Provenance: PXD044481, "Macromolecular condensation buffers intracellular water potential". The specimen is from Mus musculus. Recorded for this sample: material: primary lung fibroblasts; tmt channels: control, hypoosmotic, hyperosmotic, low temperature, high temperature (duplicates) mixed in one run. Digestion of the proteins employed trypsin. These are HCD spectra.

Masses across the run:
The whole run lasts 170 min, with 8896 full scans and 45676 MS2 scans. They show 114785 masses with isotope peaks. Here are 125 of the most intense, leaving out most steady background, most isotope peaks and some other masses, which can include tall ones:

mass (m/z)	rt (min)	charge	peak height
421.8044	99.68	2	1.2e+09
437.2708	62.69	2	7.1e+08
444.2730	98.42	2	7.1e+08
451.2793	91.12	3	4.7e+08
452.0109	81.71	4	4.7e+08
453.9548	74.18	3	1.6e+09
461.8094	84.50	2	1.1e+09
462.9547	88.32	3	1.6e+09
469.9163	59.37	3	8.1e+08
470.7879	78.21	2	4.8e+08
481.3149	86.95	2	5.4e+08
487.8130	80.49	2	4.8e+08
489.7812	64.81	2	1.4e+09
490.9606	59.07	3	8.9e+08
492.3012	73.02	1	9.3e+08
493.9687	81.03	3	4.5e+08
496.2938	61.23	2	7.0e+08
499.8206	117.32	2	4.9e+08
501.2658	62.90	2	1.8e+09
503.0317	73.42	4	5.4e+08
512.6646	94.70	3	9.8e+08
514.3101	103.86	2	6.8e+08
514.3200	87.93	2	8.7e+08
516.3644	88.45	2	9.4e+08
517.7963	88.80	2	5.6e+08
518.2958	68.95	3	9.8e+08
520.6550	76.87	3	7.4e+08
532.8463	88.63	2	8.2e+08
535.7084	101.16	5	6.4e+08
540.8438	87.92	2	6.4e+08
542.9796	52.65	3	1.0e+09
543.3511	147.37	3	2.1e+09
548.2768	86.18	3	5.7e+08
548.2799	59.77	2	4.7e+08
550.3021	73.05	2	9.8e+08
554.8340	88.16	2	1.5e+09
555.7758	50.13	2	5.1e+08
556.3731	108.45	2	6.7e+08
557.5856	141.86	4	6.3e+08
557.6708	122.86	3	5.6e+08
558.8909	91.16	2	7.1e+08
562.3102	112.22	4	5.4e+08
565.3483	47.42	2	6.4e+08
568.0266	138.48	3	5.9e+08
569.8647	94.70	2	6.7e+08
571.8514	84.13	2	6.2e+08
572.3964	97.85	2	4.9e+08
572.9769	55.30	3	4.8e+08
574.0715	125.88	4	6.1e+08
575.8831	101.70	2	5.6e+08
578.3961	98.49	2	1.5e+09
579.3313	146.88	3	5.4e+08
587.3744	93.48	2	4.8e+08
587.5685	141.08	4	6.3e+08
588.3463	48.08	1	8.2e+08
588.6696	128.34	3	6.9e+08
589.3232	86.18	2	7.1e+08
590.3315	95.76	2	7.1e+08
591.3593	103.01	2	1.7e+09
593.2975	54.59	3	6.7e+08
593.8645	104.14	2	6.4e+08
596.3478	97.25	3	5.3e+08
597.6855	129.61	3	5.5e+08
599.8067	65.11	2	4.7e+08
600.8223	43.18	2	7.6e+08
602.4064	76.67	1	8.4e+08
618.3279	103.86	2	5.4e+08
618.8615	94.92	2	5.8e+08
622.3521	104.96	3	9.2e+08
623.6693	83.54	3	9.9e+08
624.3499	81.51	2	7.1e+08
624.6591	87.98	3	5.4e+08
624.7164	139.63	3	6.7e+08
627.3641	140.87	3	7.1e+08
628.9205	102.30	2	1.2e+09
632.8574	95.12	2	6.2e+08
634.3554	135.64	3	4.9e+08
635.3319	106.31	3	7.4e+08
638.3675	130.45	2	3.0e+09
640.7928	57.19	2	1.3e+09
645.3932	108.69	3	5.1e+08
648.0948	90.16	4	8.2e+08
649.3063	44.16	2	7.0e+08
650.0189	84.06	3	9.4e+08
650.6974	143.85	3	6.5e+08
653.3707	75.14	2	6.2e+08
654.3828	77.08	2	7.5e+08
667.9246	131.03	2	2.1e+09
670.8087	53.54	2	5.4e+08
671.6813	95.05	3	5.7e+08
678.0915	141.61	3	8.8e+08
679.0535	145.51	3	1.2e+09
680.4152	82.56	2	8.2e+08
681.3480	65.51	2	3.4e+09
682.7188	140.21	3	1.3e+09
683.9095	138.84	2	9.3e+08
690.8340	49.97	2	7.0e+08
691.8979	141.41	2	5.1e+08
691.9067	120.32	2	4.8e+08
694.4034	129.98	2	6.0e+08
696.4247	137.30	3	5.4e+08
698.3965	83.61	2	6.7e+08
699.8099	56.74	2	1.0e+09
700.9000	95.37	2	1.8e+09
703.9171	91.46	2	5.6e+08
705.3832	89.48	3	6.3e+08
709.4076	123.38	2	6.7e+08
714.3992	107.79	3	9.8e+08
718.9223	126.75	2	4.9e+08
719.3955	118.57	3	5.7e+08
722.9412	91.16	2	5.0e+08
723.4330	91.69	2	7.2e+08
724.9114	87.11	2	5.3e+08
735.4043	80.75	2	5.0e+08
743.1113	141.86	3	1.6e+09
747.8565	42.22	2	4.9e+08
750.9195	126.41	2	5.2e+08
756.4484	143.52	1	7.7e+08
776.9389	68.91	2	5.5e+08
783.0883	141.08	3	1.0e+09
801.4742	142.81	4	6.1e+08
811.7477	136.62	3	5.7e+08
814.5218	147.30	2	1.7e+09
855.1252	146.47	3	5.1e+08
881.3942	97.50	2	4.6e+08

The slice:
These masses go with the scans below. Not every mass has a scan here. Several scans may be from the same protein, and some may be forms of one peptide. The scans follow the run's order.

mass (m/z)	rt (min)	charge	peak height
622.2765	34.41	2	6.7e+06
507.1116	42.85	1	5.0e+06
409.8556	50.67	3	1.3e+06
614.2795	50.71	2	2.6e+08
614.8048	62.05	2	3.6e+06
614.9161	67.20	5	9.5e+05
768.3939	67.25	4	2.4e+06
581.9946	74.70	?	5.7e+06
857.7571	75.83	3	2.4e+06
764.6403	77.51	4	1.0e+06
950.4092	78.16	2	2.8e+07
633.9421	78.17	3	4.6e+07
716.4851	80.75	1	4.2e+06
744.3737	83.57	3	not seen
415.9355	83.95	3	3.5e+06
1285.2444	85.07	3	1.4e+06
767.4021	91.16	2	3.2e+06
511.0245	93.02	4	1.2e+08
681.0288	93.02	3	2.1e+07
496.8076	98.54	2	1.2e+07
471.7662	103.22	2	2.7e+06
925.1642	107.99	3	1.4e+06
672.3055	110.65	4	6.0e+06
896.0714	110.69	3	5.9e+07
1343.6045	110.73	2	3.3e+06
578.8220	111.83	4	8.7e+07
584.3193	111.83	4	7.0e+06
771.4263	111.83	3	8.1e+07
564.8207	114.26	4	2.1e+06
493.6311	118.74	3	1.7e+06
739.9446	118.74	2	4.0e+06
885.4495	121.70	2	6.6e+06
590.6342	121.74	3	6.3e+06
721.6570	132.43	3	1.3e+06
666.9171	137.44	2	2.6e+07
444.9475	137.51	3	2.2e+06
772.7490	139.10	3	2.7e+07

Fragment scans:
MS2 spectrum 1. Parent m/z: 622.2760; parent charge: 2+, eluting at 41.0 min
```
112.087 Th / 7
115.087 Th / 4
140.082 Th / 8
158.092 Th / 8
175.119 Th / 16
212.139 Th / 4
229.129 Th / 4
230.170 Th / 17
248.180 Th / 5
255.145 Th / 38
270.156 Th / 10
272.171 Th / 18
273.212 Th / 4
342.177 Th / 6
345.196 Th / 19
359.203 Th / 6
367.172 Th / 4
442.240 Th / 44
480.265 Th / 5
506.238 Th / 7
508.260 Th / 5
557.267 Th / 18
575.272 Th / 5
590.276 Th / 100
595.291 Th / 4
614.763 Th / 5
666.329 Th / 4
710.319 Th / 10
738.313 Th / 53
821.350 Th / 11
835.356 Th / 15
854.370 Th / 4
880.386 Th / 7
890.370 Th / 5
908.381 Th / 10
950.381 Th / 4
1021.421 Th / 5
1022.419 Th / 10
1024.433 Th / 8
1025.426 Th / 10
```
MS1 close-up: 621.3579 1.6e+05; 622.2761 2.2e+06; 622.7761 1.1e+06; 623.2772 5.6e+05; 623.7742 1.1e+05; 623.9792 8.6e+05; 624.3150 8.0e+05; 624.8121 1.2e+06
Candidates:
- (+229.16)-DYDDM(+15.99)SPR (very high)
Protein: Heterogeneous nuclear ribonucleoprotein K (Hnrnpk, P61979)
Explained peaks:
175.119	y1
272.171	y2
359.203	y3
506.238	y4
345.196	b1
508.260	b2
738.313	b4
158.092	y1-NH3
255.145	y2-NH3
342.177	y3-NH3
442.240	y4-CH4SO
557.267	y5-CH4SO
835.356	y7-CH4SO
821.350	b5-CH4SO
908.381	b6-CH4SO
480.265	a2
595.291	a3
710.319	a4
590.276	precursor-CH4SO 2+
112.087	R-NH3 immonium
230.170	intact tag

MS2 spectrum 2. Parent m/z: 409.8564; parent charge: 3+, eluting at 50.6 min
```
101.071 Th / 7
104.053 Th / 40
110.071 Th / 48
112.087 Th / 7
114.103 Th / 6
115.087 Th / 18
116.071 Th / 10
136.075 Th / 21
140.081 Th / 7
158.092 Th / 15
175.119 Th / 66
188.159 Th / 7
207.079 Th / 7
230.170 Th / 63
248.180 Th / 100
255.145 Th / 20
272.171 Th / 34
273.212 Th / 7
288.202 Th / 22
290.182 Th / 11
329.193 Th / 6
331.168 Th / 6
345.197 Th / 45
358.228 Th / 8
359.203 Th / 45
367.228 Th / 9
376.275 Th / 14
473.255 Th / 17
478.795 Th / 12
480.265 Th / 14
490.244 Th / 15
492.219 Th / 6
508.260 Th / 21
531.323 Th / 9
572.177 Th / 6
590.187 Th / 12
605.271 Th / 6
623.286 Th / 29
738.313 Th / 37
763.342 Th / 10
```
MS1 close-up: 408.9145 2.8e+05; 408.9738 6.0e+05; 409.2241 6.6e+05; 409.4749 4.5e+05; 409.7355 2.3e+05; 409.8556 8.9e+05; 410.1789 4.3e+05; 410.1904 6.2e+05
Against scan 1, the neutral mass is about 15.99 Da lighter. Shared peaks include that scan's b1, b2, b4, y1, y2 and y3. Moved by the same mass: scan 1's y4 to 490.244.
Candidates:
- (+229.16)-DYDDMSPR (very high)
Protein: Heterogeneous nuclear ribonucleoprotein K (Hnrnpk, P61979)
Explained peaks:
175.119	y1
272.171	y2
359.203	y3
490.244	y4
605.271	y5
345.197	b1
508.260	b2
623.286	b3
738.313	b4
158.092	y1-NH3
255.145	y2-NH3
480.265	a2
104.053	M immonium
112.087	R-NH3 immonium
136.075	Y immonium
230.170	intact tag

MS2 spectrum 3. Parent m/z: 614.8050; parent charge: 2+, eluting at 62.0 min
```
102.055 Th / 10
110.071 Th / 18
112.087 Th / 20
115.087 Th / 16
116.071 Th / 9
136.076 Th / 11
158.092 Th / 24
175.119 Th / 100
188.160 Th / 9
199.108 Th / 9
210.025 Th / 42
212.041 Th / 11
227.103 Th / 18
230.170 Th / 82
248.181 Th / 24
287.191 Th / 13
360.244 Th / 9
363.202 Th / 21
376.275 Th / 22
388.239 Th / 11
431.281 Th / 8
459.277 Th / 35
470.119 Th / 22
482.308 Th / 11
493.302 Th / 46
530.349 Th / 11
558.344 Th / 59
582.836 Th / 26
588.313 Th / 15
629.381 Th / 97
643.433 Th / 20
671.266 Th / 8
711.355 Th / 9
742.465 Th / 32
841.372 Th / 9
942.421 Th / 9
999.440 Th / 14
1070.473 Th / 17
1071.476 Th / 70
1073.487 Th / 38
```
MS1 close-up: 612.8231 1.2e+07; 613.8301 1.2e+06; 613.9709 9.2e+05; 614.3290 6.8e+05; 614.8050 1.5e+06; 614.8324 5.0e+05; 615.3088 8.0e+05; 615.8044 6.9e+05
Candidates: not identified

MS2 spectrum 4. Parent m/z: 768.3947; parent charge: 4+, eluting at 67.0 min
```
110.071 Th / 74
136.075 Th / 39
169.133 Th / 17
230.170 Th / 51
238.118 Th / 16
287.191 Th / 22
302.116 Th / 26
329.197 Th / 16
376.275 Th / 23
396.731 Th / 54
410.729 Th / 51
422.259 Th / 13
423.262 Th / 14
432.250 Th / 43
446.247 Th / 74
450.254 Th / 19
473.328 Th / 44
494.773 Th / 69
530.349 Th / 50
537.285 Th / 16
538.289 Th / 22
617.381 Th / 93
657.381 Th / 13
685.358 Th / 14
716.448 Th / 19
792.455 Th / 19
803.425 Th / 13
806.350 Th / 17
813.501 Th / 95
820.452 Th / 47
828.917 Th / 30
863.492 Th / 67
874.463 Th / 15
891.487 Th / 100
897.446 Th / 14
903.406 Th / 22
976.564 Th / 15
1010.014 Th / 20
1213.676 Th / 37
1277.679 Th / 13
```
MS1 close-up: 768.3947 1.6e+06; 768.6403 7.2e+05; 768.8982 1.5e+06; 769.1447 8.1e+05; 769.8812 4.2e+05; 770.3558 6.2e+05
Candidates:
- (+229.16)-REAAYAPPASGNQNHPGM(+15.99)YPVSGPK(+229.16) (very high)
Protein: Lipoma-preferred partner homolog (Lpp, Q8BFW7)
Explained peaks:
376.275	y1
473.328	y2
530.349	y3
617.381	y4
716.448	y5
813.501	y6
976.564	y7
1277.679	y10
657.381	b4
329.197	b4 2+
820.452	b5
410.729	b5 2+
891.487	b6
446.247	b6 2+
494.773	b7 2+
828.917	b14 2+
897.446	b15 2+
1213.676	y10-CH4SO
803.425	b5-NH3
874.463	b6-NH3
792.455	a5
863.492	a6
302.116	int(PGM(+15.99))
110.071	H immonium
136.075	Y immonium
230.170	intact tag

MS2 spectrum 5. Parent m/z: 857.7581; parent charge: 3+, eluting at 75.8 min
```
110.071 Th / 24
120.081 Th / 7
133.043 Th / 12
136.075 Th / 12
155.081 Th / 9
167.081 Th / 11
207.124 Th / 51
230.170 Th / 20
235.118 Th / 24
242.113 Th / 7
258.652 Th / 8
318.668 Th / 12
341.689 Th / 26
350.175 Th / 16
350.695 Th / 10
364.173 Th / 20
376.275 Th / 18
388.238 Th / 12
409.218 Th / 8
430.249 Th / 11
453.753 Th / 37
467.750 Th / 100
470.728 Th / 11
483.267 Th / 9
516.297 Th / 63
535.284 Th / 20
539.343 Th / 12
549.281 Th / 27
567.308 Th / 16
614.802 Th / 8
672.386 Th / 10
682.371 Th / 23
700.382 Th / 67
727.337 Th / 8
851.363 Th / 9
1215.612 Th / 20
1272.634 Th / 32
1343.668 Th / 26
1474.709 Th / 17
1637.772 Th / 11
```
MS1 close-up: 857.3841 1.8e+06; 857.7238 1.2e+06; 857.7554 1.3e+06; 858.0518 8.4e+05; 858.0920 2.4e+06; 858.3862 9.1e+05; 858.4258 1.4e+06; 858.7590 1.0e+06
Candidates:
- (+229.16)-SAQPSPHYMAGPSSGQIYGPGPR (high)
Protein: Lipoma-preferred partner homolog (Lpp, Q8BFW7)
Explained peaks:
483.267	y5
1215.612	y12
1272.634	y13
1343.668	y14
1474.709	y15
1637.772	y16
388.238	b2
516.297	b3
700.382	b5
467.750	b7 2+
549.281	b8 2+
614.802	b9 2+
409.218	y4-NH3
682.371	b5-H2O
672.386	a5
155.081	int(GP)
207.124	int(PH-CO)
235.118	int(PH)
242.113	int(GPS)
110.071	H immonium
136.075	Y immonium
230.170	intact tag

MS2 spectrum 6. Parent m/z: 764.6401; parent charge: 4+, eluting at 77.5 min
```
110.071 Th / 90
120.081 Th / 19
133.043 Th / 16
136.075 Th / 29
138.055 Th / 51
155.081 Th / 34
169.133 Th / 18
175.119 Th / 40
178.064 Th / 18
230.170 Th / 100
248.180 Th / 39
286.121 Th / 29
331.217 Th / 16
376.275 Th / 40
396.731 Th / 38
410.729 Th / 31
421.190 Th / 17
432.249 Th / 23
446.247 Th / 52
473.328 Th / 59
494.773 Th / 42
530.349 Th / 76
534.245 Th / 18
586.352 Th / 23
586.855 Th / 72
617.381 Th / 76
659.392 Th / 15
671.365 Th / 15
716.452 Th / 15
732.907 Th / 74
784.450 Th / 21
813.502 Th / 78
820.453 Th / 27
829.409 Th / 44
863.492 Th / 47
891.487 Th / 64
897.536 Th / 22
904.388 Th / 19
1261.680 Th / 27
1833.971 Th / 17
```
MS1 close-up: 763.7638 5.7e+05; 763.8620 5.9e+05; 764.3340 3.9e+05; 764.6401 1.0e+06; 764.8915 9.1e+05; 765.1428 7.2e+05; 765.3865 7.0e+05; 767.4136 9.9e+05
Compared with scan 4, this peptide measures about 15.02 Da lighter. The peaks in common include scan 4's b6 2+, b7 2+, y1, y2, y3, y4, y5 and y6.
Candidates:
- (+229.16)-REAAYAPPASGNQN(+0.98)HPGMYPVSGPK(+229.16) (low)
- (+229.16)-REAAYAPPASGN(+0.98)QNHPGMYPVSGPK(+229.16) (very low)
- (+229.16)-REAAYAPPASGNQ(+0.98)NHPGMYPVSGPK(+229.16) (very low)
Same sequence; the site is what is uncertain.
Protein: Lipoma-preferred partner homolog (Lpp, Q8BFW7)
Explained peaks, taking the likeliest candidate:
376.275	y1
473.328	y2
530.349	y3
617.381	y4
716.452	y5
813.502	y6
1261.680	y10
586.352	b3
820.453	b5
410.729	b5 2+
891.487	b6
446.247	b6 2+
494.773	b7 2+
829.409	b14 2+
863.492	a6
155.081	int(PG)
286.121	int(PGM)
110.071	H immonium
136.075	Y immonium
230.170	intact tag

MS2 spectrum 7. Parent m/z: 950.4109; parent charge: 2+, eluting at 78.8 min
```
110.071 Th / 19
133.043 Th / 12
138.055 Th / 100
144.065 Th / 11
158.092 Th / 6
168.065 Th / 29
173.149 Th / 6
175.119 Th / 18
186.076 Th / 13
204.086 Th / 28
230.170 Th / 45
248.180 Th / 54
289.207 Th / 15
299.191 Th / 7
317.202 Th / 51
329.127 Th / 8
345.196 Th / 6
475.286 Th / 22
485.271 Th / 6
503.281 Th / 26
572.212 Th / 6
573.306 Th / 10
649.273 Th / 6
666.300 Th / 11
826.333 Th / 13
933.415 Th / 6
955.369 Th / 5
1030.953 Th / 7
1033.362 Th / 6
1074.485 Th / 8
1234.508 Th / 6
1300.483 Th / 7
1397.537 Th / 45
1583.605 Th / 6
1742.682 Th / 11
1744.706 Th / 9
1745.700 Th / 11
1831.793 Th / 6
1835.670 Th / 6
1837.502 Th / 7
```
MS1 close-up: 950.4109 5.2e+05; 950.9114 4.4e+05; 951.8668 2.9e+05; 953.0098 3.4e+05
Candidates:
- (+229.16)-SWPGC(+57.02)QEC(+57.02)PAC(+57.02)YR (very high)
Protein: Laminin subunit gamma-1 (Lamc1, P02468)
Explained peaks:
175.119	y1
666.300	y5
826.333	y6
955.369	y7
1300.483	y10
1397.537	y11
1583.605	y12
317.202	b1
503.281	b2
1074.485	b7
1234.508	b8
158.092	y1-NH3
649.273	y5-NH3
485.271	b2-H2O
289.207	a1
475.286	a2
329.127	int(C(+57.02)PA)
572.212	int(PGC(+57.02)QE)
133.043	C(cam) immonium
230.170	intact tag

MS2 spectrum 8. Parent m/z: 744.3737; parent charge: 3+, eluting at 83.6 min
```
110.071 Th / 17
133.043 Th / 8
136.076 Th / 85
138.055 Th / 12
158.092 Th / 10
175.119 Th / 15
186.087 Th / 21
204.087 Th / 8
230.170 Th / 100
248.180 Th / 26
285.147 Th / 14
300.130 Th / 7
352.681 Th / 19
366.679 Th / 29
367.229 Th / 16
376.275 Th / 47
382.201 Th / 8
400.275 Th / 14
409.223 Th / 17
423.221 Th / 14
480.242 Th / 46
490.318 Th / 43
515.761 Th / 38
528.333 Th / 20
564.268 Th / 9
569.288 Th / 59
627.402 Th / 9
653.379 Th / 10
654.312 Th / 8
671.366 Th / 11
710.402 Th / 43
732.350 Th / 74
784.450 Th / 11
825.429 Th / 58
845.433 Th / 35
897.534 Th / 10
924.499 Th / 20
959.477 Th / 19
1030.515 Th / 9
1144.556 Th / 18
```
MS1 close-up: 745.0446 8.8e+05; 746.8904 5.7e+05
Candidates:
- (+229.16)-HSDYINANYVDGYNK(+229.16) (very high)
Protein: Receptor-type tyrosine-protein phosphatase gamma (Ptprg, Q05909)
Explained peaks:
376.275	y1
490.318	y2
653.379	y3
710.402	y4
825.429	y5
924.499	y6
367.229	b1
569.288	b3
285.147	b3 2+
732.350	b4
366.679	b4 2+
845.433	b5
423.221	b5 2+
959.477	b6
480.242	b6 2+
1030.515	b7
515.761	b7 2+
1144.556	b8
654.312	b9 2+
564.268	b8-NH3 2+
158.092	int(NA-CO)
186.087	int(NA)
300.130	int(NAN)
110.071	H immonium
136.076	Y immonium
230.170	intact tag

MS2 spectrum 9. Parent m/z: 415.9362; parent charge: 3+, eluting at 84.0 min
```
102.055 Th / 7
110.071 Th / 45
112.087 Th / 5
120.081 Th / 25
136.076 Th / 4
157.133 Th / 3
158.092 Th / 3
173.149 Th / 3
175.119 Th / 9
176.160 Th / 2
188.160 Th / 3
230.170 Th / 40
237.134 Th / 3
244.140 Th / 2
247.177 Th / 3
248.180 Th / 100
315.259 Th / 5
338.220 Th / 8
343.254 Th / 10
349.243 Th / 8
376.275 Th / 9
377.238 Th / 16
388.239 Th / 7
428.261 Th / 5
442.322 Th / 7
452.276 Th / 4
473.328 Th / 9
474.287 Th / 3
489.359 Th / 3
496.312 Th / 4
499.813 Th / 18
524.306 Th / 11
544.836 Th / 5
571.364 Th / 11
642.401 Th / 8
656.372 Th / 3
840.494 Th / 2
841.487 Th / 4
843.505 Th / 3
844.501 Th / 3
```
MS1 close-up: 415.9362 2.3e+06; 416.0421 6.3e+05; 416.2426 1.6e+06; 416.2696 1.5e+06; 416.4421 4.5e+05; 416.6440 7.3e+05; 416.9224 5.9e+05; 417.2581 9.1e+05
Candidates:
- (+229.16)-IVYAPPK(+229.16) (low)
Protein: Multidrug resistance-associated protein 1 (Abcc1, O35379), if the peptide is right
Explained peaks:
376.275	y1
473.328	y2
452.276	y6 2+
343.254	b1
442.322	b2
315.259	a1
136.076	Y immonium
230.170	intact tag

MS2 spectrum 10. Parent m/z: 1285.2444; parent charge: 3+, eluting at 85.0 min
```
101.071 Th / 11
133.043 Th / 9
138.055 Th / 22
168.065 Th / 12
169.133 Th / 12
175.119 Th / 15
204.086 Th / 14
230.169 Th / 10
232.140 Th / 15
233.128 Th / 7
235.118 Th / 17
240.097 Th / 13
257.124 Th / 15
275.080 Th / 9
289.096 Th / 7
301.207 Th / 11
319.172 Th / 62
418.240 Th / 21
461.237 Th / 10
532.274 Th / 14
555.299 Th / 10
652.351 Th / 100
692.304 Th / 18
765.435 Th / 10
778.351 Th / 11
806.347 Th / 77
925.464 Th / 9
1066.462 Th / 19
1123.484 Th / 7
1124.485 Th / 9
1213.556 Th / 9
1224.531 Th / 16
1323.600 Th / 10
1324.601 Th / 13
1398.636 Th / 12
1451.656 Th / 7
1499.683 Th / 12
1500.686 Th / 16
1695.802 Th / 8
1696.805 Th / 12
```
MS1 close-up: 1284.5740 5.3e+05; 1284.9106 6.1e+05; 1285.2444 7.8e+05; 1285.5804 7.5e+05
Candidates:
- (+229.16)-AC(+57.02)AC(+57.02)NPYGTVQQQSSC(+57.02)NPVTGQC(+57.02)QC(+57.02)LPHVSGR with an M+3 precursor (high)
Protein: Laminin subunit gamma-1 (Lamc1, P02468)
Explained peaks:
175.119	y1
232.140	y2
319.172	y3
418.240	y4
555.299	y5
652.351	y6
765.435	y7
925.464	y8
1213.556	y10
1398.636	y12
1499.683	y13
1695.802	y15
301.207	b1
461.237	b2
532.274	b3
692.304	b4
806.347	b5
1066.462	b7
1123.484	b8
1224.531	b9
1323.600	b10
1451.656	b11
778.351	a5
235.118	int(PH)
257.124	int(QQ)
275.080	int(C(+57.02)N)
289.096	int(QC(+57.02))
101.071	Q immonium
133.043	C(cam) immonium
230.169	intact tag
1124.485	b8 iso1
1324.601	b10 iso1
1500.686	y13 iso1
1696.805	y15 iso1

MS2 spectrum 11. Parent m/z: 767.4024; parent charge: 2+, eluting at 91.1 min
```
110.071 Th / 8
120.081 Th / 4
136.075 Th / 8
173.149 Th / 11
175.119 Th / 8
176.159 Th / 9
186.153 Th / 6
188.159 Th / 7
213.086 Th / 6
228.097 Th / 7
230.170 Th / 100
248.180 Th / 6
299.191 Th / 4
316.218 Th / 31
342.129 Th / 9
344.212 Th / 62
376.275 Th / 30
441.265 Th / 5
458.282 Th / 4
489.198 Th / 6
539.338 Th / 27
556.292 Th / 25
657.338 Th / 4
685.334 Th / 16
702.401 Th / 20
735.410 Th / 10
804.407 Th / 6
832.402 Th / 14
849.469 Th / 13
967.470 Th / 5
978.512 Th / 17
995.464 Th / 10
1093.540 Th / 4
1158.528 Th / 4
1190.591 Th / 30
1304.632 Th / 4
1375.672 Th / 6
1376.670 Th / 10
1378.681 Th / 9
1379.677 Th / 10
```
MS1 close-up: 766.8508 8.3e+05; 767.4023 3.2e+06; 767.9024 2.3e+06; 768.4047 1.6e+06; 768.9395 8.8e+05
Candidates:
- (+229.16)-NPDEFYYK(+229.16) (very high)
Protein: Probable U3 small nucleolar RNA-associated protein 11 (Utp11, Q9CZJ1)
Explained peaks:
376.275	y1
539.338	y2
702.401	y3
849.469	y4
978.512	y5
1093.540	y6
1190.591	y7
344.212	b1
441.265	b2
556.292	b3
685.334	b4
832.402	b5
995.464	b6
1158.528	b7
316.218	a1
657.338	a4
804.407	a5
967.470	a6
213.086	int(PD)
342.129	int(PDE)
489.198	int(PDEF)
120.081	F immonium
136.075	Y immonium
230.170	intact tag

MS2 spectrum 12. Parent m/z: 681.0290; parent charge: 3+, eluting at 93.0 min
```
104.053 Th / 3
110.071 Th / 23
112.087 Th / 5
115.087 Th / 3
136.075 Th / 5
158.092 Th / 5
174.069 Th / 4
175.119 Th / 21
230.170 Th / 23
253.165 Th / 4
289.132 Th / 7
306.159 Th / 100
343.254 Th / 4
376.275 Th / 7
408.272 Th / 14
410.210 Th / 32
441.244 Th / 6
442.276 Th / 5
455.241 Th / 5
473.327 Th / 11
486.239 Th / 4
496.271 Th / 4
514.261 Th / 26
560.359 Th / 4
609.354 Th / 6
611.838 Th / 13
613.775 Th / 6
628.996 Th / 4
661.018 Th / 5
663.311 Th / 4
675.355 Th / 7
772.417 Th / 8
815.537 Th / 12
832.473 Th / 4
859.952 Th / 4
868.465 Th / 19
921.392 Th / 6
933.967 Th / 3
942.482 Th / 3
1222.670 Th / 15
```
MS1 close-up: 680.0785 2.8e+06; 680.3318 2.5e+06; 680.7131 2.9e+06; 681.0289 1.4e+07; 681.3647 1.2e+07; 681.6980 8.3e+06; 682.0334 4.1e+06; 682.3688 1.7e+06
Candidates:
- (+229.16)-LK(+229.16)DYEDLREDMR (high)
Protein: Laminin subunit gamma-1 (Lamc1, P02468)
Explained peaks:
175.119	y1
306.159	y2
410.210	y6 2+
613.775	y9 2+
343.254	b1
815.537	b3
408.272	b3 2+
1222.670	b6
611.838	b6 2+
868.465	b10 2+
158.092	y1-NH3
289.132	y2-NH3
859.952	b10-NH3 2+
675.355	precursor-NH3 3+
514.261	int(EDLR)
104.053	M immonium
112.087	R-NH3 immonium
136.075	Y immonium
230.170	intact tag

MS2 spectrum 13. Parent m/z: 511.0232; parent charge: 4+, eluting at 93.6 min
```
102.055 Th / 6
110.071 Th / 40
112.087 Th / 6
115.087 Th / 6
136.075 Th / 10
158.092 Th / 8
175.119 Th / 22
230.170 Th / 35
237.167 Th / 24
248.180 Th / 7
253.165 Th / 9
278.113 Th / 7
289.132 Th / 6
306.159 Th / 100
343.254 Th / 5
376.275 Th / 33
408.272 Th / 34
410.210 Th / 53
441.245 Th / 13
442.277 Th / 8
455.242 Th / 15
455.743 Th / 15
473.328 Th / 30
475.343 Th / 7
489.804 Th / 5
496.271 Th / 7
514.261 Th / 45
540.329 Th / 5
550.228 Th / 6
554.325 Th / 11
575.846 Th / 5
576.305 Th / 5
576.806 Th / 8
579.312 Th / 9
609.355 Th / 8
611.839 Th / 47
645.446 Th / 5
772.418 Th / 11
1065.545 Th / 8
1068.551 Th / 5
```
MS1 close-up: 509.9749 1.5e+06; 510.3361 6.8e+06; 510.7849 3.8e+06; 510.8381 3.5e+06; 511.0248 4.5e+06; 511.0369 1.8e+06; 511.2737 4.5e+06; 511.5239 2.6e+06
The same neutral mass as scan 12, in a different charge state. Recurring here: that scan's b1, b3 2+, b6 2+, y1, y2 and y6 2+.
Candidates:
- (+229.16)-LK(+229.16)DYEDLREDMR (very high)
Protein: Laminin subunit gamma-1 (Lamc1, P02468)
Explained peaks:
175.119	y1
306.159	y2
550.228	y4
410.210	y6 2+
343.254	b1
408.272	b3 2+
489.804	b4 2+
554.325	b5 2+
611.839	b6 2+
579.312	b10 3+
158.092	y1-NH3
289.132	y2-NH3
514.261	int(EDLR)
102.055	E immonium
112.087	R-NH3 immonium
136.075	Y immonium
230.170	intact tag

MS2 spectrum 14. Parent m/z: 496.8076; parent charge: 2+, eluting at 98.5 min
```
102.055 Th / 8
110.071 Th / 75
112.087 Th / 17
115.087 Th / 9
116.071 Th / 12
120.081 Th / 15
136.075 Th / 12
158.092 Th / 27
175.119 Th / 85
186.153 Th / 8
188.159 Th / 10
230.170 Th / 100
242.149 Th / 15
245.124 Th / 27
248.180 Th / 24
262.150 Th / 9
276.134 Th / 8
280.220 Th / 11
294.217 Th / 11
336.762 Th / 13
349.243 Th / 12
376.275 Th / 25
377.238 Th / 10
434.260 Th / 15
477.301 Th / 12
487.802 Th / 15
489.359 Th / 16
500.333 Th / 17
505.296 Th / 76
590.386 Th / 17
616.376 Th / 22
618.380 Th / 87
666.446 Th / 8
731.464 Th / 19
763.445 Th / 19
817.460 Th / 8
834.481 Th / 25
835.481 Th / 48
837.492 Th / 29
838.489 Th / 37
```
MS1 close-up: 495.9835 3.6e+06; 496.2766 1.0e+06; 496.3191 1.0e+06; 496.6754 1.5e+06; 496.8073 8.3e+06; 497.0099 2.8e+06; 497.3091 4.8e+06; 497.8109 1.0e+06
Candidates:
- (+229.16)-FGALISR (very high)
Protein: Proline-, glutamic acid- and leucine-rich protein 1 (Pelp1, Q9DBD5)
Explained peaks:
175.119	y1
262.150	y2
616.376	y6
377.238	b1
434.260	b2
505.296	b3
618.380	b4
731.464	b5
158.092	y1-NH3
245.124	y2-NH3
349.243	a1
477.301	a3
590.386	a4
487.802	precursor-H2O 2+
242.149	int(GAL)
112.087	R-NH3 immonium
120.081	F immonium
230.170	intact tag

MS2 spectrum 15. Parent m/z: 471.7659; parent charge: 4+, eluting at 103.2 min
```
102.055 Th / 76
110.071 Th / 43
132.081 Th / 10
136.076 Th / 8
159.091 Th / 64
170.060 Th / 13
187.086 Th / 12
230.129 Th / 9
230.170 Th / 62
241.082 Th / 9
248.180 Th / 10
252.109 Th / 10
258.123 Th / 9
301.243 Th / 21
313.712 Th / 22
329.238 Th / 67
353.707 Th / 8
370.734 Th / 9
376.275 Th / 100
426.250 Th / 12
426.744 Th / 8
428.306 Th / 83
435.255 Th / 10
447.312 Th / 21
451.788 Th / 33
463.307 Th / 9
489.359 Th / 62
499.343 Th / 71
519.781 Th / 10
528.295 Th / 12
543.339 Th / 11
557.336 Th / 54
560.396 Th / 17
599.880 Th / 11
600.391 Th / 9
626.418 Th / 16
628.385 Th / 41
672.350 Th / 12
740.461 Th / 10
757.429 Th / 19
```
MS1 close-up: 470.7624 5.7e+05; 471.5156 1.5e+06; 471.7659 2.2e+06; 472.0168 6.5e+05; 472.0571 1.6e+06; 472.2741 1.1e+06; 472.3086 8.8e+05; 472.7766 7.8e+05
Candidates:
- (+229.16)-VVAEEAWENHLK(+229.16) with an M+1 precursor (very high)
Protein: Ubiquitin carboxyl-terminal hydrolase 15 (Usp15, Q8R5H1)
Explained peaks:
376.275	y1
489.359	y2
626.418	y3
313.712	y3 2+
740.461	y4
370.734	y4 2+
435.255	y5 2+
528.295	y6 2+
329.238	b1
428.306	b2
499.343	b3
628.385	b4
757.429	b5
426.250	y5-H2O 2+
426.744	y5-NH3 2+
519.781	y6-NH3 2+
301.243	a1
600.391	a4
230.129	int(AW-CO)
252.109	int(NH)
258.123	int(AW)
102.055	E immonium
110.071	H immonium
159.091	W immonium
230.170	intact tag

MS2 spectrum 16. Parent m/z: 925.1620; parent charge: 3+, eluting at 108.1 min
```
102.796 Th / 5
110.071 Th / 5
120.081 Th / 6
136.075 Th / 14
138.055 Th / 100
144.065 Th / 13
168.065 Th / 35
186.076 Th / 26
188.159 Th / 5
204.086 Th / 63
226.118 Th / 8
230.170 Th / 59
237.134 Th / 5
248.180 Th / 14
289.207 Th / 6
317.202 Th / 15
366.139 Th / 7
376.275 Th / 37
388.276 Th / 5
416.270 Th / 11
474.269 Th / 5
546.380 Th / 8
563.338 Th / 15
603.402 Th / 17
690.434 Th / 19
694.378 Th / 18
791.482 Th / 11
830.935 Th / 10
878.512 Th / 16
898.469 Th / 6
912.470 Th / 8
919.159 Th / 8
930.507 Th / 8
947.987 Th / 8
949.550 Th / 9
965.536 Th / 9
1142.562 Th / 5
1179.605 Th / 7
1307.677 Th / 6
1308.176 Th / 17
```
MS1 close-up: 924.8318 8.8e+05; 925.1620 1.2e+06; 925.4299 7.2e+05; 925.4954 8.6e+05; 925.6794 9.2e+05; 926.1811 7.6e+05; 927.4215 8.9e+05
Candidates:
- (+229.16)-SVFMPRPQAVGSSSYASTSGGLK(+229.16) with an M+1 precursor (very high)
Protein: BRISC complex subunit Abraxas 2 (Abraxas2, Q3TCJ1)
Explained peaks:
376.275	y1
546.380	y3
603.402	y4
690.434	y5
791.482	y6
878.512	y7
949.550	y8
317.202	b1
416.270	b2
563.338	b3
694.378	b4
474.269	b6 2+
830.935	b14 2+
912.470	b15 2+
947.987	b16 2+
1142.562	b21 2+
930.507	b6-NH3
289.207	a1
388.276	a2
919.159	precursor-NH3 3+
120.081	F immonium
136.075	Y immonium
230.170	intact tag

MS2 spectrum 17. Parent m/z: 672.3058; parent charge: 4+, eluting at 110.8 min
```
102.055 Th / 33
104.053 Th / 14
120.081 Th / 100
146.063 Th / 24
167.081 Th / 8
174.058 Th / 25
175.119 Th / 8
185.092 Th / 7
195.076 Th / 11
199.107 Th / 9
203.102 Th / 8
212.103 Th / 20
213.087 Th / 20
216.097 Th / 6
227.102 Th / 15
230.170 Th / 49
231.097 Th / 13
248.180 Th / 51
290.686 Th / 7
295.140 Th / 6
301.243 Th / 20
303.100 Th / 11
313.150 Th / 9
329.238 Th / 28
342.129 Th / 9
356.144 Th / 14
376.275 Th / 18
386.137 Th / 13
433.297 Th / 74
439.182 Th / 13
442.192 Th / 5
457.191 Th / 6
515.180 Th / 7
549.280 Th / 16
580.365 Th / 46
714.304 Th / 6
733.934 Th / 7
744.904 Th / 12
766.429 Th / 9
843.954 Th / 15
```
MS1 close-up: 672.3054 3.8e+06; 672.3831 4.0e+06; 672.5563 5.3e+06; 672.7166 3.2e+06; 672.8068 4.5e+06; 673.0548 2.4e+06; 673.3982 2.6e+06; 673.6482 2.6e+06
Candidates:
- (+42.01)-METEQPEETFPNTETNGEFGK(+229.16) (high)
Protein: Heterogeneous nuclear ribonucleoprotein K (Hnrnpk, P61979)
Explained peaks:
376.275	y1
433.297	y2
580.365	y3
290.686	y3 2+
766.429	y5
174.058	b1
303.100	b2
386.137	b3-H2O
515.180	b4-H2O
146.063	a1
199.107	int(PE-CO)
203.102	int(ET-CO)
212.103	int(PN)
213.087	int(ET-H2O)
216.097	int(NT)
227.102	int(PE)
231.097	int(ET)
295.140	int(PNT-H2O)
313.150	int(PNT)
356.144	int(PEE)
442.192	int(PNTE)
457.191	int(PEET)
102.055	E immonium
104.053	M immonium
120.081	F immonium
230.170	intact tag

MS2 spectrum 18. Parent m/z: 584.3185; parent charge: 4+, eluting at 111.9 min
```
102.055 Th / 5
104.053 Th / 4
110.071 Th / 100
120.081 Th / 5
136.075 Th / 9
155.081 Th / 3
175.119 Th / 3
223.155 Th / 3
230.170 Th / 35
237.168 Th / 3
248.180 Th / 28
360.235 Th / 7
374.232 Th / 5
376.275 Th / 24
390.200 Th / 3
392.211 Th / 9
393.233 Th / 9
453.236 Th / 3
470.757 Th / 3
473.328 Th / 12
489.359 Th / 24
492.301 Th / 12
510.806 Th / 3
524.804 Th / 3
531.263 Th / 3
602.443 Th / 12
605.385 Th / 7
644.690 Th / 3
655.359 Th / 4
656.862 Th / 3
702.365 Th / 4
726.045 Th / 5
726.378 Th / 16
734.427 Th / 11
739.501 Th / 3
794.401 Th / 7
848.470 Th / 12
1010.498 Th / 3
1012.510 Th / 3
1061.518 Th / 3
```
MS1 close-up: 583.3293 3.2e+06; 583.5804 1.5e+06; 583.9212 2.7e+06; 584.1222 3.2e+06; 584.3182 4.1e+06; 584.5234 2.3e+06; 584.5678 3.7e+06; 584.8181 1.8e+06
Candidates:
- (+229.16)-C(+57.02)K(+229.16)PGFFNLESSNPK(+229.16), carrying a sodium ion in place of a proton (+21.982 Da) at an undetermined site (low)
Protein: Laminin subunit gamma-1 (Lamc1, P02468), if the peptide is right
Explained peaks:
376.275	y1
473.328	y2
237.168	y2 2+
794.401	y12 2+
390.200	b1
374.232	b2 2+
524.804	b5 2+
655.359	b7 2+
120.081	F immonium
230.170	intact tag

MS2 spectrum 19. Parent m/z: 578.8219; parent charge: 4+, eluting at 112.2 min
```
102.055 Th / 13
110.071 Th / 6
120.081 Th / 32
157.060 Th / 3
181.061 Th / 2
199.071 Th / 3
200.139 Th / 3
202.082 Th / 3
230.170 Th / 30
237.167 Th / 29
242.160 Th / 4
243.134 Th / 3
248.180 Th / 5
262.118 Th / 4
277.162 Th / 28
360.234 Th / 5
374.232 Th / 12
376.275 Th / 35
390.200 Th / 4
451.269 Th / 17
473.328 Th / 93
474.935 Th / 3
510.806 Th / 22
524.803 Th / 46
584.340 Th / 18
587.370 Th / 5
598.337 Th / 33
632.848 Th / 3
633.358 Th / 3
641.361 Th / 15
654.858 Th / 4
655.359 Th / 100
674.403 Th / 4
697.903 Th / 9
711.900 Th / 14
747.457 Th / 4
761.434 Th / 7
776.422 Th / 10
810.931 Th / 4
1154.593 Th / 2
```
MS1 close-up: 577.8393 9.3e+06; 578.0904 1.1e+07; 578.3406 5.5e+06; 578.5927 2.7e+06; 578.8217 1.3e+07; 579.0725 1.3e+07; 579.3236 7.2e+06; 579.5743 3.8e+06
Candidates:
- (+229.16)-C(+57.02)K(+229.16)PGFFNLESSNPK(+229.16) (very high)
Protein: Laminin subunit gamma-1 (Lamc1, P02468)
Explained peaks:
376.275	y1
473.328	y2
237.167	y2 2+
587.370	y3
674.403	y4
761.434	y5
390.200	b1
747.457	b2
374.232	b2 2+
451.269	b4 2+
524.803	b5 2+
598.337	b6 2+
655.359	b7 2+
711.900	b8 2+
776.422	b9 2+
810.931	b10-H2O 2+
202.082	int(SN)
243.134	int(LE)
262.118	int(FN)
102.055	E immonium
120.081	F immonium
230.170	intact tag

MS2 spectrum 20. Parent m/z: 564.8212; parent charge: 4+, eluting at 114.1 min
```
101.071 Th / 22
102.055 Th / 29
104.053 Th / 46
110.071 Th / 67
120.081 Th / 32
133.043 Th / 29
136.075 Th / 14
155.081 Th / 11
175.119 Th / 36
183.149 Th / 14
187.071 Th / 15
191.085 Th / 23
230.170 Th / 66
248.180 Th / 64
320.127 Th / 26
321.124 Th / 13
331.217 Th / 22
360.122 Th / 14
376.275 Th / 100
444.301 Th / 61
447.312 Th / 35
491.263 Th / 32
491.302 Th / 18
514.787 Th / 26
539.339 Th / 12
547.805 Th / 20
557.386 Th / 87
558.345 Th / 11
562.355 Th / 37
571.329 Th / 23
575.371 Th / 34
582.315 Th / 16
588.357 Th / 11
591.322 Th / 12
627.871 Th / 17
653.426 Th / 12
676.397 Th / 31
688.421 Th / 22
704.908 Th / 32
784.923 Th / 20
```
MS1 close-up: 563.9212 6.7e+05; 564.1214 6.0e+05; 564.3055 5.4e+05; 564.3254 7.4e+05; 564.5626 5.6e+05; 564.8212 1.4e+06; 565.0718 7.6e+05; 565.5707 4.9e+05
Candidates:
- (+229.16)-TILMC(+57.02)GPLIK(+229.16)EETHR (very high)
Protein: Proline-, glutamic acid- and leucine-rich protein 1 (Pelp1, Q9DBD5)
Explained peaks:
175.119	y1
514.787	y6 2+
571.329	y7 2+
627.871	y8 2+
676.397	y9 2+
704.908	y10 2+
784.923	y11 2+
331.217	b1
444.301	b2
557.386	b3
688.421	b4
155.081	int(GP)
102.055	E immonium
104.053	M immonium
110.071	H immonium
133.043	C(cam) immonium
230.170	intact tag

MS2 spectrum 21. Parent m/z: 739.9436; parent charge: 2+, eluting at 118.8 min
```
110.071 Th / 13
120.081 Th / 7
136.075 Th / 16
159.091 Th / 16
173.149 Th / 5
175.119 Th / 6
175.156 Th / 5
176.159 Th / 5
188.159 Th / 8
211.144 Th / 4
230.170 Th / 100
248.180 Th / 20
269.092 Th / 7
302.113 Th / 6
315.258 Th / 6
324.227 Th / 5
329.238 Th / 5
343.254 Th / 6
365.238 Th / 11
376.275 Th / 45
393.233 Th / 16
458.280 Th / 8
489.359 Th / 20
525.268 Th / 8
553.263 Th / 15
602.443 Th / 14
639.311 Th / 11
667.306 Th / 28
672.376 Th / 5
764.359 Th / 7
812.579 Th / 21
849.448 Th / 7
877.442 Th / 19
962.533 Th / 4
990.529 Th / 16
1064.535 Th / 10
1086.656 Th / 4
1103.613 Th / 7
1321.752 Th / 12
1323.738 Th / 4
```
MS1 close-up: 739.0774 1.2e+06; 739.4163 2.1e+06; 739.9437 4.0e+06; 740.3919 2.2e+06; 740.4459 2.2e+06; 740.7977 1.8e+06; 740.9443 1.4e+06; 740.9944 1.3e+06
Candidates:
- (+229.16)-YC(+57.02)NPLLIK(+229.16) (very high)
Protein: BC035947 protein (BC035947, Q8K030)
Explained peaks:
376.275	y1
489.359	y2
602.443	y3
812.579	y5
1086.656	y7
393.233	b1
553.263	b2
667.306	b3
764.359	b4
877.442	b5
990.529	b6
1103.613	b7
365.238	a1
525.268	a2
639.311	a3
849.448	a5
962.533	a6
211.144	int(PL)
324.227	int(PLL)
136.075	Y immonium
230.170	intact tag

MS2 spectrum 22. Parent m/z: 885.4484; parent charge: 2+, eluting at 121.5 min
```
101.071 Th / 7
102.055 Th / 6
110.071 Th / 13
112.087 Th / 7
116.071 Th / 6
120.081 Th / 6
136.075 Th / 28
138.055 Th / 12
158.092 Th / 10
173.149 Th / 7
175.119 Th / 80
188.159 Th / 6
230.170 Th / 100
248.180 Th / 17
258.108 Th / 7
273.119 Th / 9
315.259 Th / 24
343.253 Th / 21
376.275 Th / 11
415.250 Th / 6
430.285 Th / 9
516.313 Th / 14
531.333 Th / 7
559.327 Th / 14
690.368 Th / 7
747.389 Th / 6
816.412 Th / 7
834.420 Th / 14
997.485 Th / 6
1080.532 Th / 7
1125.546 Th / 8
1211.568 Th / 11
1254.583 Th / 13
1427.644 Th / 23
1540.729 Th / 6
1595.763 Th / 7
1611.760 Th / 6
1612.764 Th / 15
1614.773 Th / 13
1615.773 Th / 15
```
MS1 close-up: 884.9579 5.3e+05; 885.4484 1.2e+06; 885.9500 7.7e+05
Candidates:
- (+229.16)-ISEMGSYQELLDR (very high)
Protein: Multidrug resistance-associated protein 1 (Abcc1, O35379)
Explained peaks:
175.119	y1
516.313	y4
1080.532	y9
1211.568	y10
1427.644	y12
343.253	b1
430.285	b2
559.327	b3
690.368	b4
747.389	b5
834.420	b6
997.485	b7
1125.546	b8
1254.583	b9
158.092	y1-NH3
273.119	y2-NH3
816.412	b6-H2O
315.259	a1
531.333	a3
258.108	int(QE)
101.071	Q immonium
102.055	E immonium
112.087	R-NH3 immonium
136.075	Y immonium
230.170	intact tag

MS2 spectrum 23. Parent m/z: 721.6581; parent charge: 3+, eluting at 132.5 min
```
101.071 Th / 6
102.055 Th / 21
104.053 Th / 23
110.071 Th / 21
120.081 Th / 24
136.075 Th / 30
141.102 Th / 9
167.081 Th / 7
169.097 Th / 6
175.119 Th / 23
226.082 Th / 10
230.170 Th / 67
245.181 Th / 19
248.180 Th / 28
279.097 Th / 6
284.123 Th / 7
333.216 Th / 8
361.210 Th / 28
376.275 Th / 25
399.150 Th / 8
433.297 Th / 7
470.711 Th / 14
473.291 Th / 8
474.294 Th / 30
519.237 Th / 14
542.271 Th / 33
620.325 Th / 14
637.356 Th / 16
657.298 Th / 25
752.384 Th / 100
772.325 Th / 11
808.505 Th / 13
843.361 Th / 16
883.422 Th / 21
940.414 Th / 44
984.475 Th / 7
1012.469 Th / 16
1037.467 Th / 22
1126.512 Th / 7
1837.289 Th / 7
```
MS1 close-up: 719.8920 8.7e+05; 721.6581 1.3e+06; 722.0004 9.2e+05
Candidates:
- (+229.16)-MLYDMENPPADDYFGR (very high)
Protein: Lipoma-preferred partner homolog (Lpp, Q8BFW7)
Explained peaks:
175.119	y1
542.271	y4
657.298	y5
772.325	y6
843.361	y7
940.414	y8
470.711	y8 2+
1037.467	y9
519.237	y9 2+
361.210	b1
474.294	b2
637.356	b3
752.384	b4
883.422	b5
1012.469	b6
1126.512	b7
333.216	a1
984.475	a6
141.102	int(PA-CO)
169.097	int(PA)
279.097	int(YD)
284.123	int(PAD)
399.150	int(PADD)
102.055	E immonium
104.053	M immonium
120.081	F immonium
136.075	Y immonium
230.170	intact tag

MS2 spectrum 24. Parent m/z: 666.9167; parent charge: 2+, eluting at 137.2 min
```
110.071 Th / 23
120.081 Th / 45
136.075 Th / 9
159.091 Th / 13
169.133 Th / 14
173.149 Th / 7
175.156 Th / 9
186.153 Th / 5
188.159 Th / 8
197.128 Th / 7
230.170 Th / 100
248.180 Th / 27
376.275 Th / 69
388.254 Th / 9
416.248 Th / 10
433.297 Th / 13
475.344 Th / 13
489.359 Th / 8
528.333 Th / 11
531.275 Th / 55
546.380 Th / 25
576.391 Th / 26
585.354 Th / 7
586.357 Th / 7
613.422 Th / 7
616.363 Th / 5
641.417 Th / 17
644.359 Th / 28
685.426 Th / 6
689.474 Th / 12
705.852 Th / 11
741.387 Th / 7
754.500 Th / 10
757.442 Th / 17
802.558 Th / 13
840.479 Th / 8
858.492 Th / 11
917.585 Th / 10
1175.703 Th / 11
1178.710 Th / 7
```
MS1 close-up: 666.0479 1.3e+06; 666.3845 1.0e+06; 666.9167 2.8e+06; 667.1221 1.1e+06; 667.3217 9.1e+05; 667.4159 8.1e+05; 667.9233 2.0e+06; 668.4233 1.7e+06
Candidates:
- (+229.16)-WDLITVK(+229.16) (very high)
Protein: BC035947 protein (BC035947, Q8K030)
Explained peaks:
376.275	y1
475.344	y2
576.391	y3
689.474	y4
802.558	y5
917.585	y6
416.248	b1
531.275	b2
644.359	b3
757.442	b4
858.492	b5
840.479	b5-H2O
388.254	a1
616.363	a3
159.091	W immonium
230.170	intact tag

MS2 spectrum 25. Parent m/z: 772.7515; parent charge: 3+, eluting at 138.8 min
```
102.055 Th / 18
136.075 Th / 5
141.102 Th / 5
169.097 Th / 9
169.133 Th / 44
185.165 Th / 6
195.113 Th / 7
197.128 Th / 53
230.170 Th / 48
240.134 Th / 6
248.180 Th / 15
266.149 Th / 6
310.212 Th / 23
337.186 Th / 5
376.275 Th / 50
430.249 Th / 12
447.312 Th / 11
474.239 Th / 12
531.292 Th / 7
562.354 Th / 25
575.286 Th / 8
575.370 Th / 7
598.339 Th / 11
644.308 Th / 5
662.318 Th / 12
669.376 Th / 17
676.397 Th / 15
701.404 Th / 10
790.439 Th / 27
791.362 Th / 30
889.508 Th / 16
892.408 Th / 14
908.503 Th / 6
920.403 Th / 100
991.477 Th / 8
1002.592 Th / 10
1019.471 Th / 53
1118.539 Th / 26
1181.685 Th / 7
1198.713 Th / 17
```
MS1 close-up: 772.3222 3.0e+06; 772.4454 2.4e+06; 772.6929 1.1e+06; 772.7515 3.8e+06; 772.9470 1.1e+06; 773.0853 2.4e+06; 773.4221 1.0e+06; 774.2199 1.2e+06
Candidates:
- (+229.16)-EDTSEEVVPVLVNNWK(+229.16) (very high)
Protein: Multidrug resistance-associated protein 1 (Abcc1, O35379)
Explained peaks:
376.275	y1
562.354	y2
676.397	y3
790.439	y4
889.508	y5
1002.592	y6
1198.713	y8
474.239	b2
575.286	b3
662.318	b4
791.362	b5
920.403	b6
1019.471	b7
1118.539	b8
1181.685	y8-NH3
644.308	b4-H2O
892.408	a6
991.477	a7
169.133	int(VP-CO)
197.128	int(VP)
310.212	int(PVL)
102.055	E immonium
230.170	intact tag

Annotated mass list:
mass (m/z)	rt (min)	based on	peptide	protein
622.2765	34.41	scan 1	(+229.16)-DYDDM(+15.99)SPR	Hnrnpk
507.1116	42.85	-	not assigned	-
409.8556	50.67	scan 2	(+229.16)-DYDDMSPR	Hnrnpk
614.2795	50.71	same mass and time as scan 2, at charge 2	(+229.16)-DYDDMSPR	Hnrnpk
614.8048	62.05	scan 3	not assigned	-
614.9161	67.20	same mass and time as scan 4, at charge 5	(+229.16)-REAAYAPPASGNQNHPGM(+15.99)YPVSGPK(+229.16)	Lpp
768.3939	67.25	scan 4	(+229.16)-REAAYAPPASGNQNHPGM(+15.99)YPVSGPK(+229.16)	Lpp
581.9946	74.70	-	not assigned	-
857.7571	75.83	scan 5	(+229.16)-SAQPSPHYMAGPSSGQIYGPGPR	Lpp
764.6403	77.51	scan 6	(+229.16)-REAAYAPPASGNQN(+0.98)HPGMYPVSGPK(+229.16) (site uncertain)	Lpp
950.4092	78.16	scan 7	(+229.16)-SWPGC(+57.02)QEC(+57.02)PAC(+57.02)YR	Lamc1
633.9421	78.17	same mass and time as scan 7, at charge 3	(+229.16)-SWPGC(+57.02)QEC(+57.02)PAC(+57.02)YR	Lamc1
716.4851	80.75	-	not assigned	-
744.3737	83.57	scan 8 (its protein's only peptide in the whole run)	(+229.16)-HSDYINANYVDGYNK(+229.16)	Ptprg (rests on one peptide)
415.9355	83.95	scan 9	(+229.16)-IVYAPPK(+229.16) (only a guess)	Abcc1, if the peptide is right
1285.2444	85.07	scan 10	(+229.16)-AC(+57.02)AC(+57.02)NPYGTVQQQSSC(+57.02)NPVTGQC(+57.02)QC(+57.02)LPHVSGR with an M+3 precursor	Lamc1
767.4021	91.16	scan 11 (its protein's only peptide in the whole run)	(+229.16)-NPDEFYYK(+229.16)	Utp11 (rests on one peptide)
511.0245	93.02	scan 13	(+229.16)-LK(+229.16)DYEDLREDMR	Lamc1
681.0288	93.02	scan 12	(+229.16)-LK(+229.16)DYEDLREDMR	Lamc1
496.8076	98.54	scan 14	(+229.16)-FGALISR	Pelp1
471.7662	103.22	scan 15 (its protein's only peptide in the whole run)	(+229.16)-VVAEEAWENHLK(+229.16) with an M+1 precursor	Usp15 (rests on one peptide)
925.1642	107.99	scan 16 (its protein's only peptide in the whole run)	(+229.16)-SVFMPRPQAVGSSSYASTSGGLK(+229.16) with an M+1 precursor	Abraxas2 (rests on one peptide)
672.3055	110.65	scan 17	(+42.01)-METEQPEETFPNTETNGEFGK(+229.16)	Hnrnpk
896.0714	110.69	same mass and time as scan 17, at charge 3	(+42.01)-METEQPEETFPNTETNGEFGK(+229.16)	Hnrnpk
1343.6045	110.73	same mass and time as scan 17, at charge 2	(+42.01)-METEQPEETFPNTETNGEFGK(+229.16)	Hnrnpk
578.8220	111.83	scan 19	(+229.16)-C(+57.02)K(+229.16)PGFFNLESSNPK(+229.16)	Lamc1
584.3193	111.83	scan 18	(+229.16)-C(+57.02)K(+229.16)PGFFNLESSNPK(+229.16) with a sodium ion in place of a proton (+21.982 Da); the site is not settled (only a guess)	Lamc1, if the peptide is right
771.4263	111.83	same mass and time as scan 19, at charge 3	(+229.16)-C(+57.02)K(+229.16)PGFFNLESSNPK(+229.16)	Lamc1
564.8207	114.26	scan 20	(+229.16)-TILMC(+57.02)GPLIK(+229.16)EETHR	Pelp1
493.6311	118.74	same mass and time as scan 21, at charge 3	(+229.16)-YC(+57.02)NPLLIK(+229.16)	BC035947 protein (Q8K030)
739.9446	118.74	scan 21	(+229.16)-YC(+57.02)NPLLIK(+229.16)	BC035947 protein (Q8K030)
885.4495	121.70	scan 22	(+229.16)-ISEMGSYQELLDR	Abcc1
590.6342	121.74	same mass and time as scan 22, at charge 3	(+229.16)-ISEMGSYQELLDR	Abcc1
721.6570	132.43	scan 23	(+229.16)-MLYDMENPPADDYFGR	Lpp
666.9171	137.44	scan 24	(+229.16)-WDLITVK(+229.16)	BC035947 protein (Q8K030)
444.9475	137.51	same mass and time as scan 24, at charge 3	(+229.16)-WDLITVK(+229.16)	BC035947 protein (Q8K030)
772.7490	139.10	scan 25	(+229.16)-EDTSEEVVPVLVNNWK(+229.16)	Abcc1

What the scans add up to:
- Scans 1, 2 and 17: 2 peptides of Heterogeneous nuclear ribonucleoprotein K (Hnrnpk, P61979). These scans cover residues 1-21 and 279-286 of its 463 residues.
- Scans 4, 5, 6 and 23: 3 peptides of Lipoma-preferred partner homolog (Lpp, Q8BFW7). These scans cover residues 228-250, 329-353 and 401-416 of its 613 residues.
- Scans 7, 10, 12, 13 and 19: 4 peptides of Laminin subunit gamma-1 (Lamc1, P02468). These scans cover residues 475-488, 881-912, 1022-1034 and 1302-1313 of its 1607 residues. Scan 18 may belong here too.
- Scans 14 and 20: 2 peptides of Proline-, glutamic acid- and leucine-rich protein 1 (Pelp1, Q9DBD5). These scans cover residues 395-401 and 533-547 of its 1123 residues.
- Scans 21 and 24: 2 peptides of BC035947 protein (BC035947, Q8K030). These scans cover residues 279-285 and 322-329 of its 714 residues.
- Scans 22 and 25: 2 peptides of Multidrug resistance-associated protein 1 (Abcc1, O35379). These scans cover residues 247-262 and 846-858 of its 1528 residues. Scan 9 may belong here too.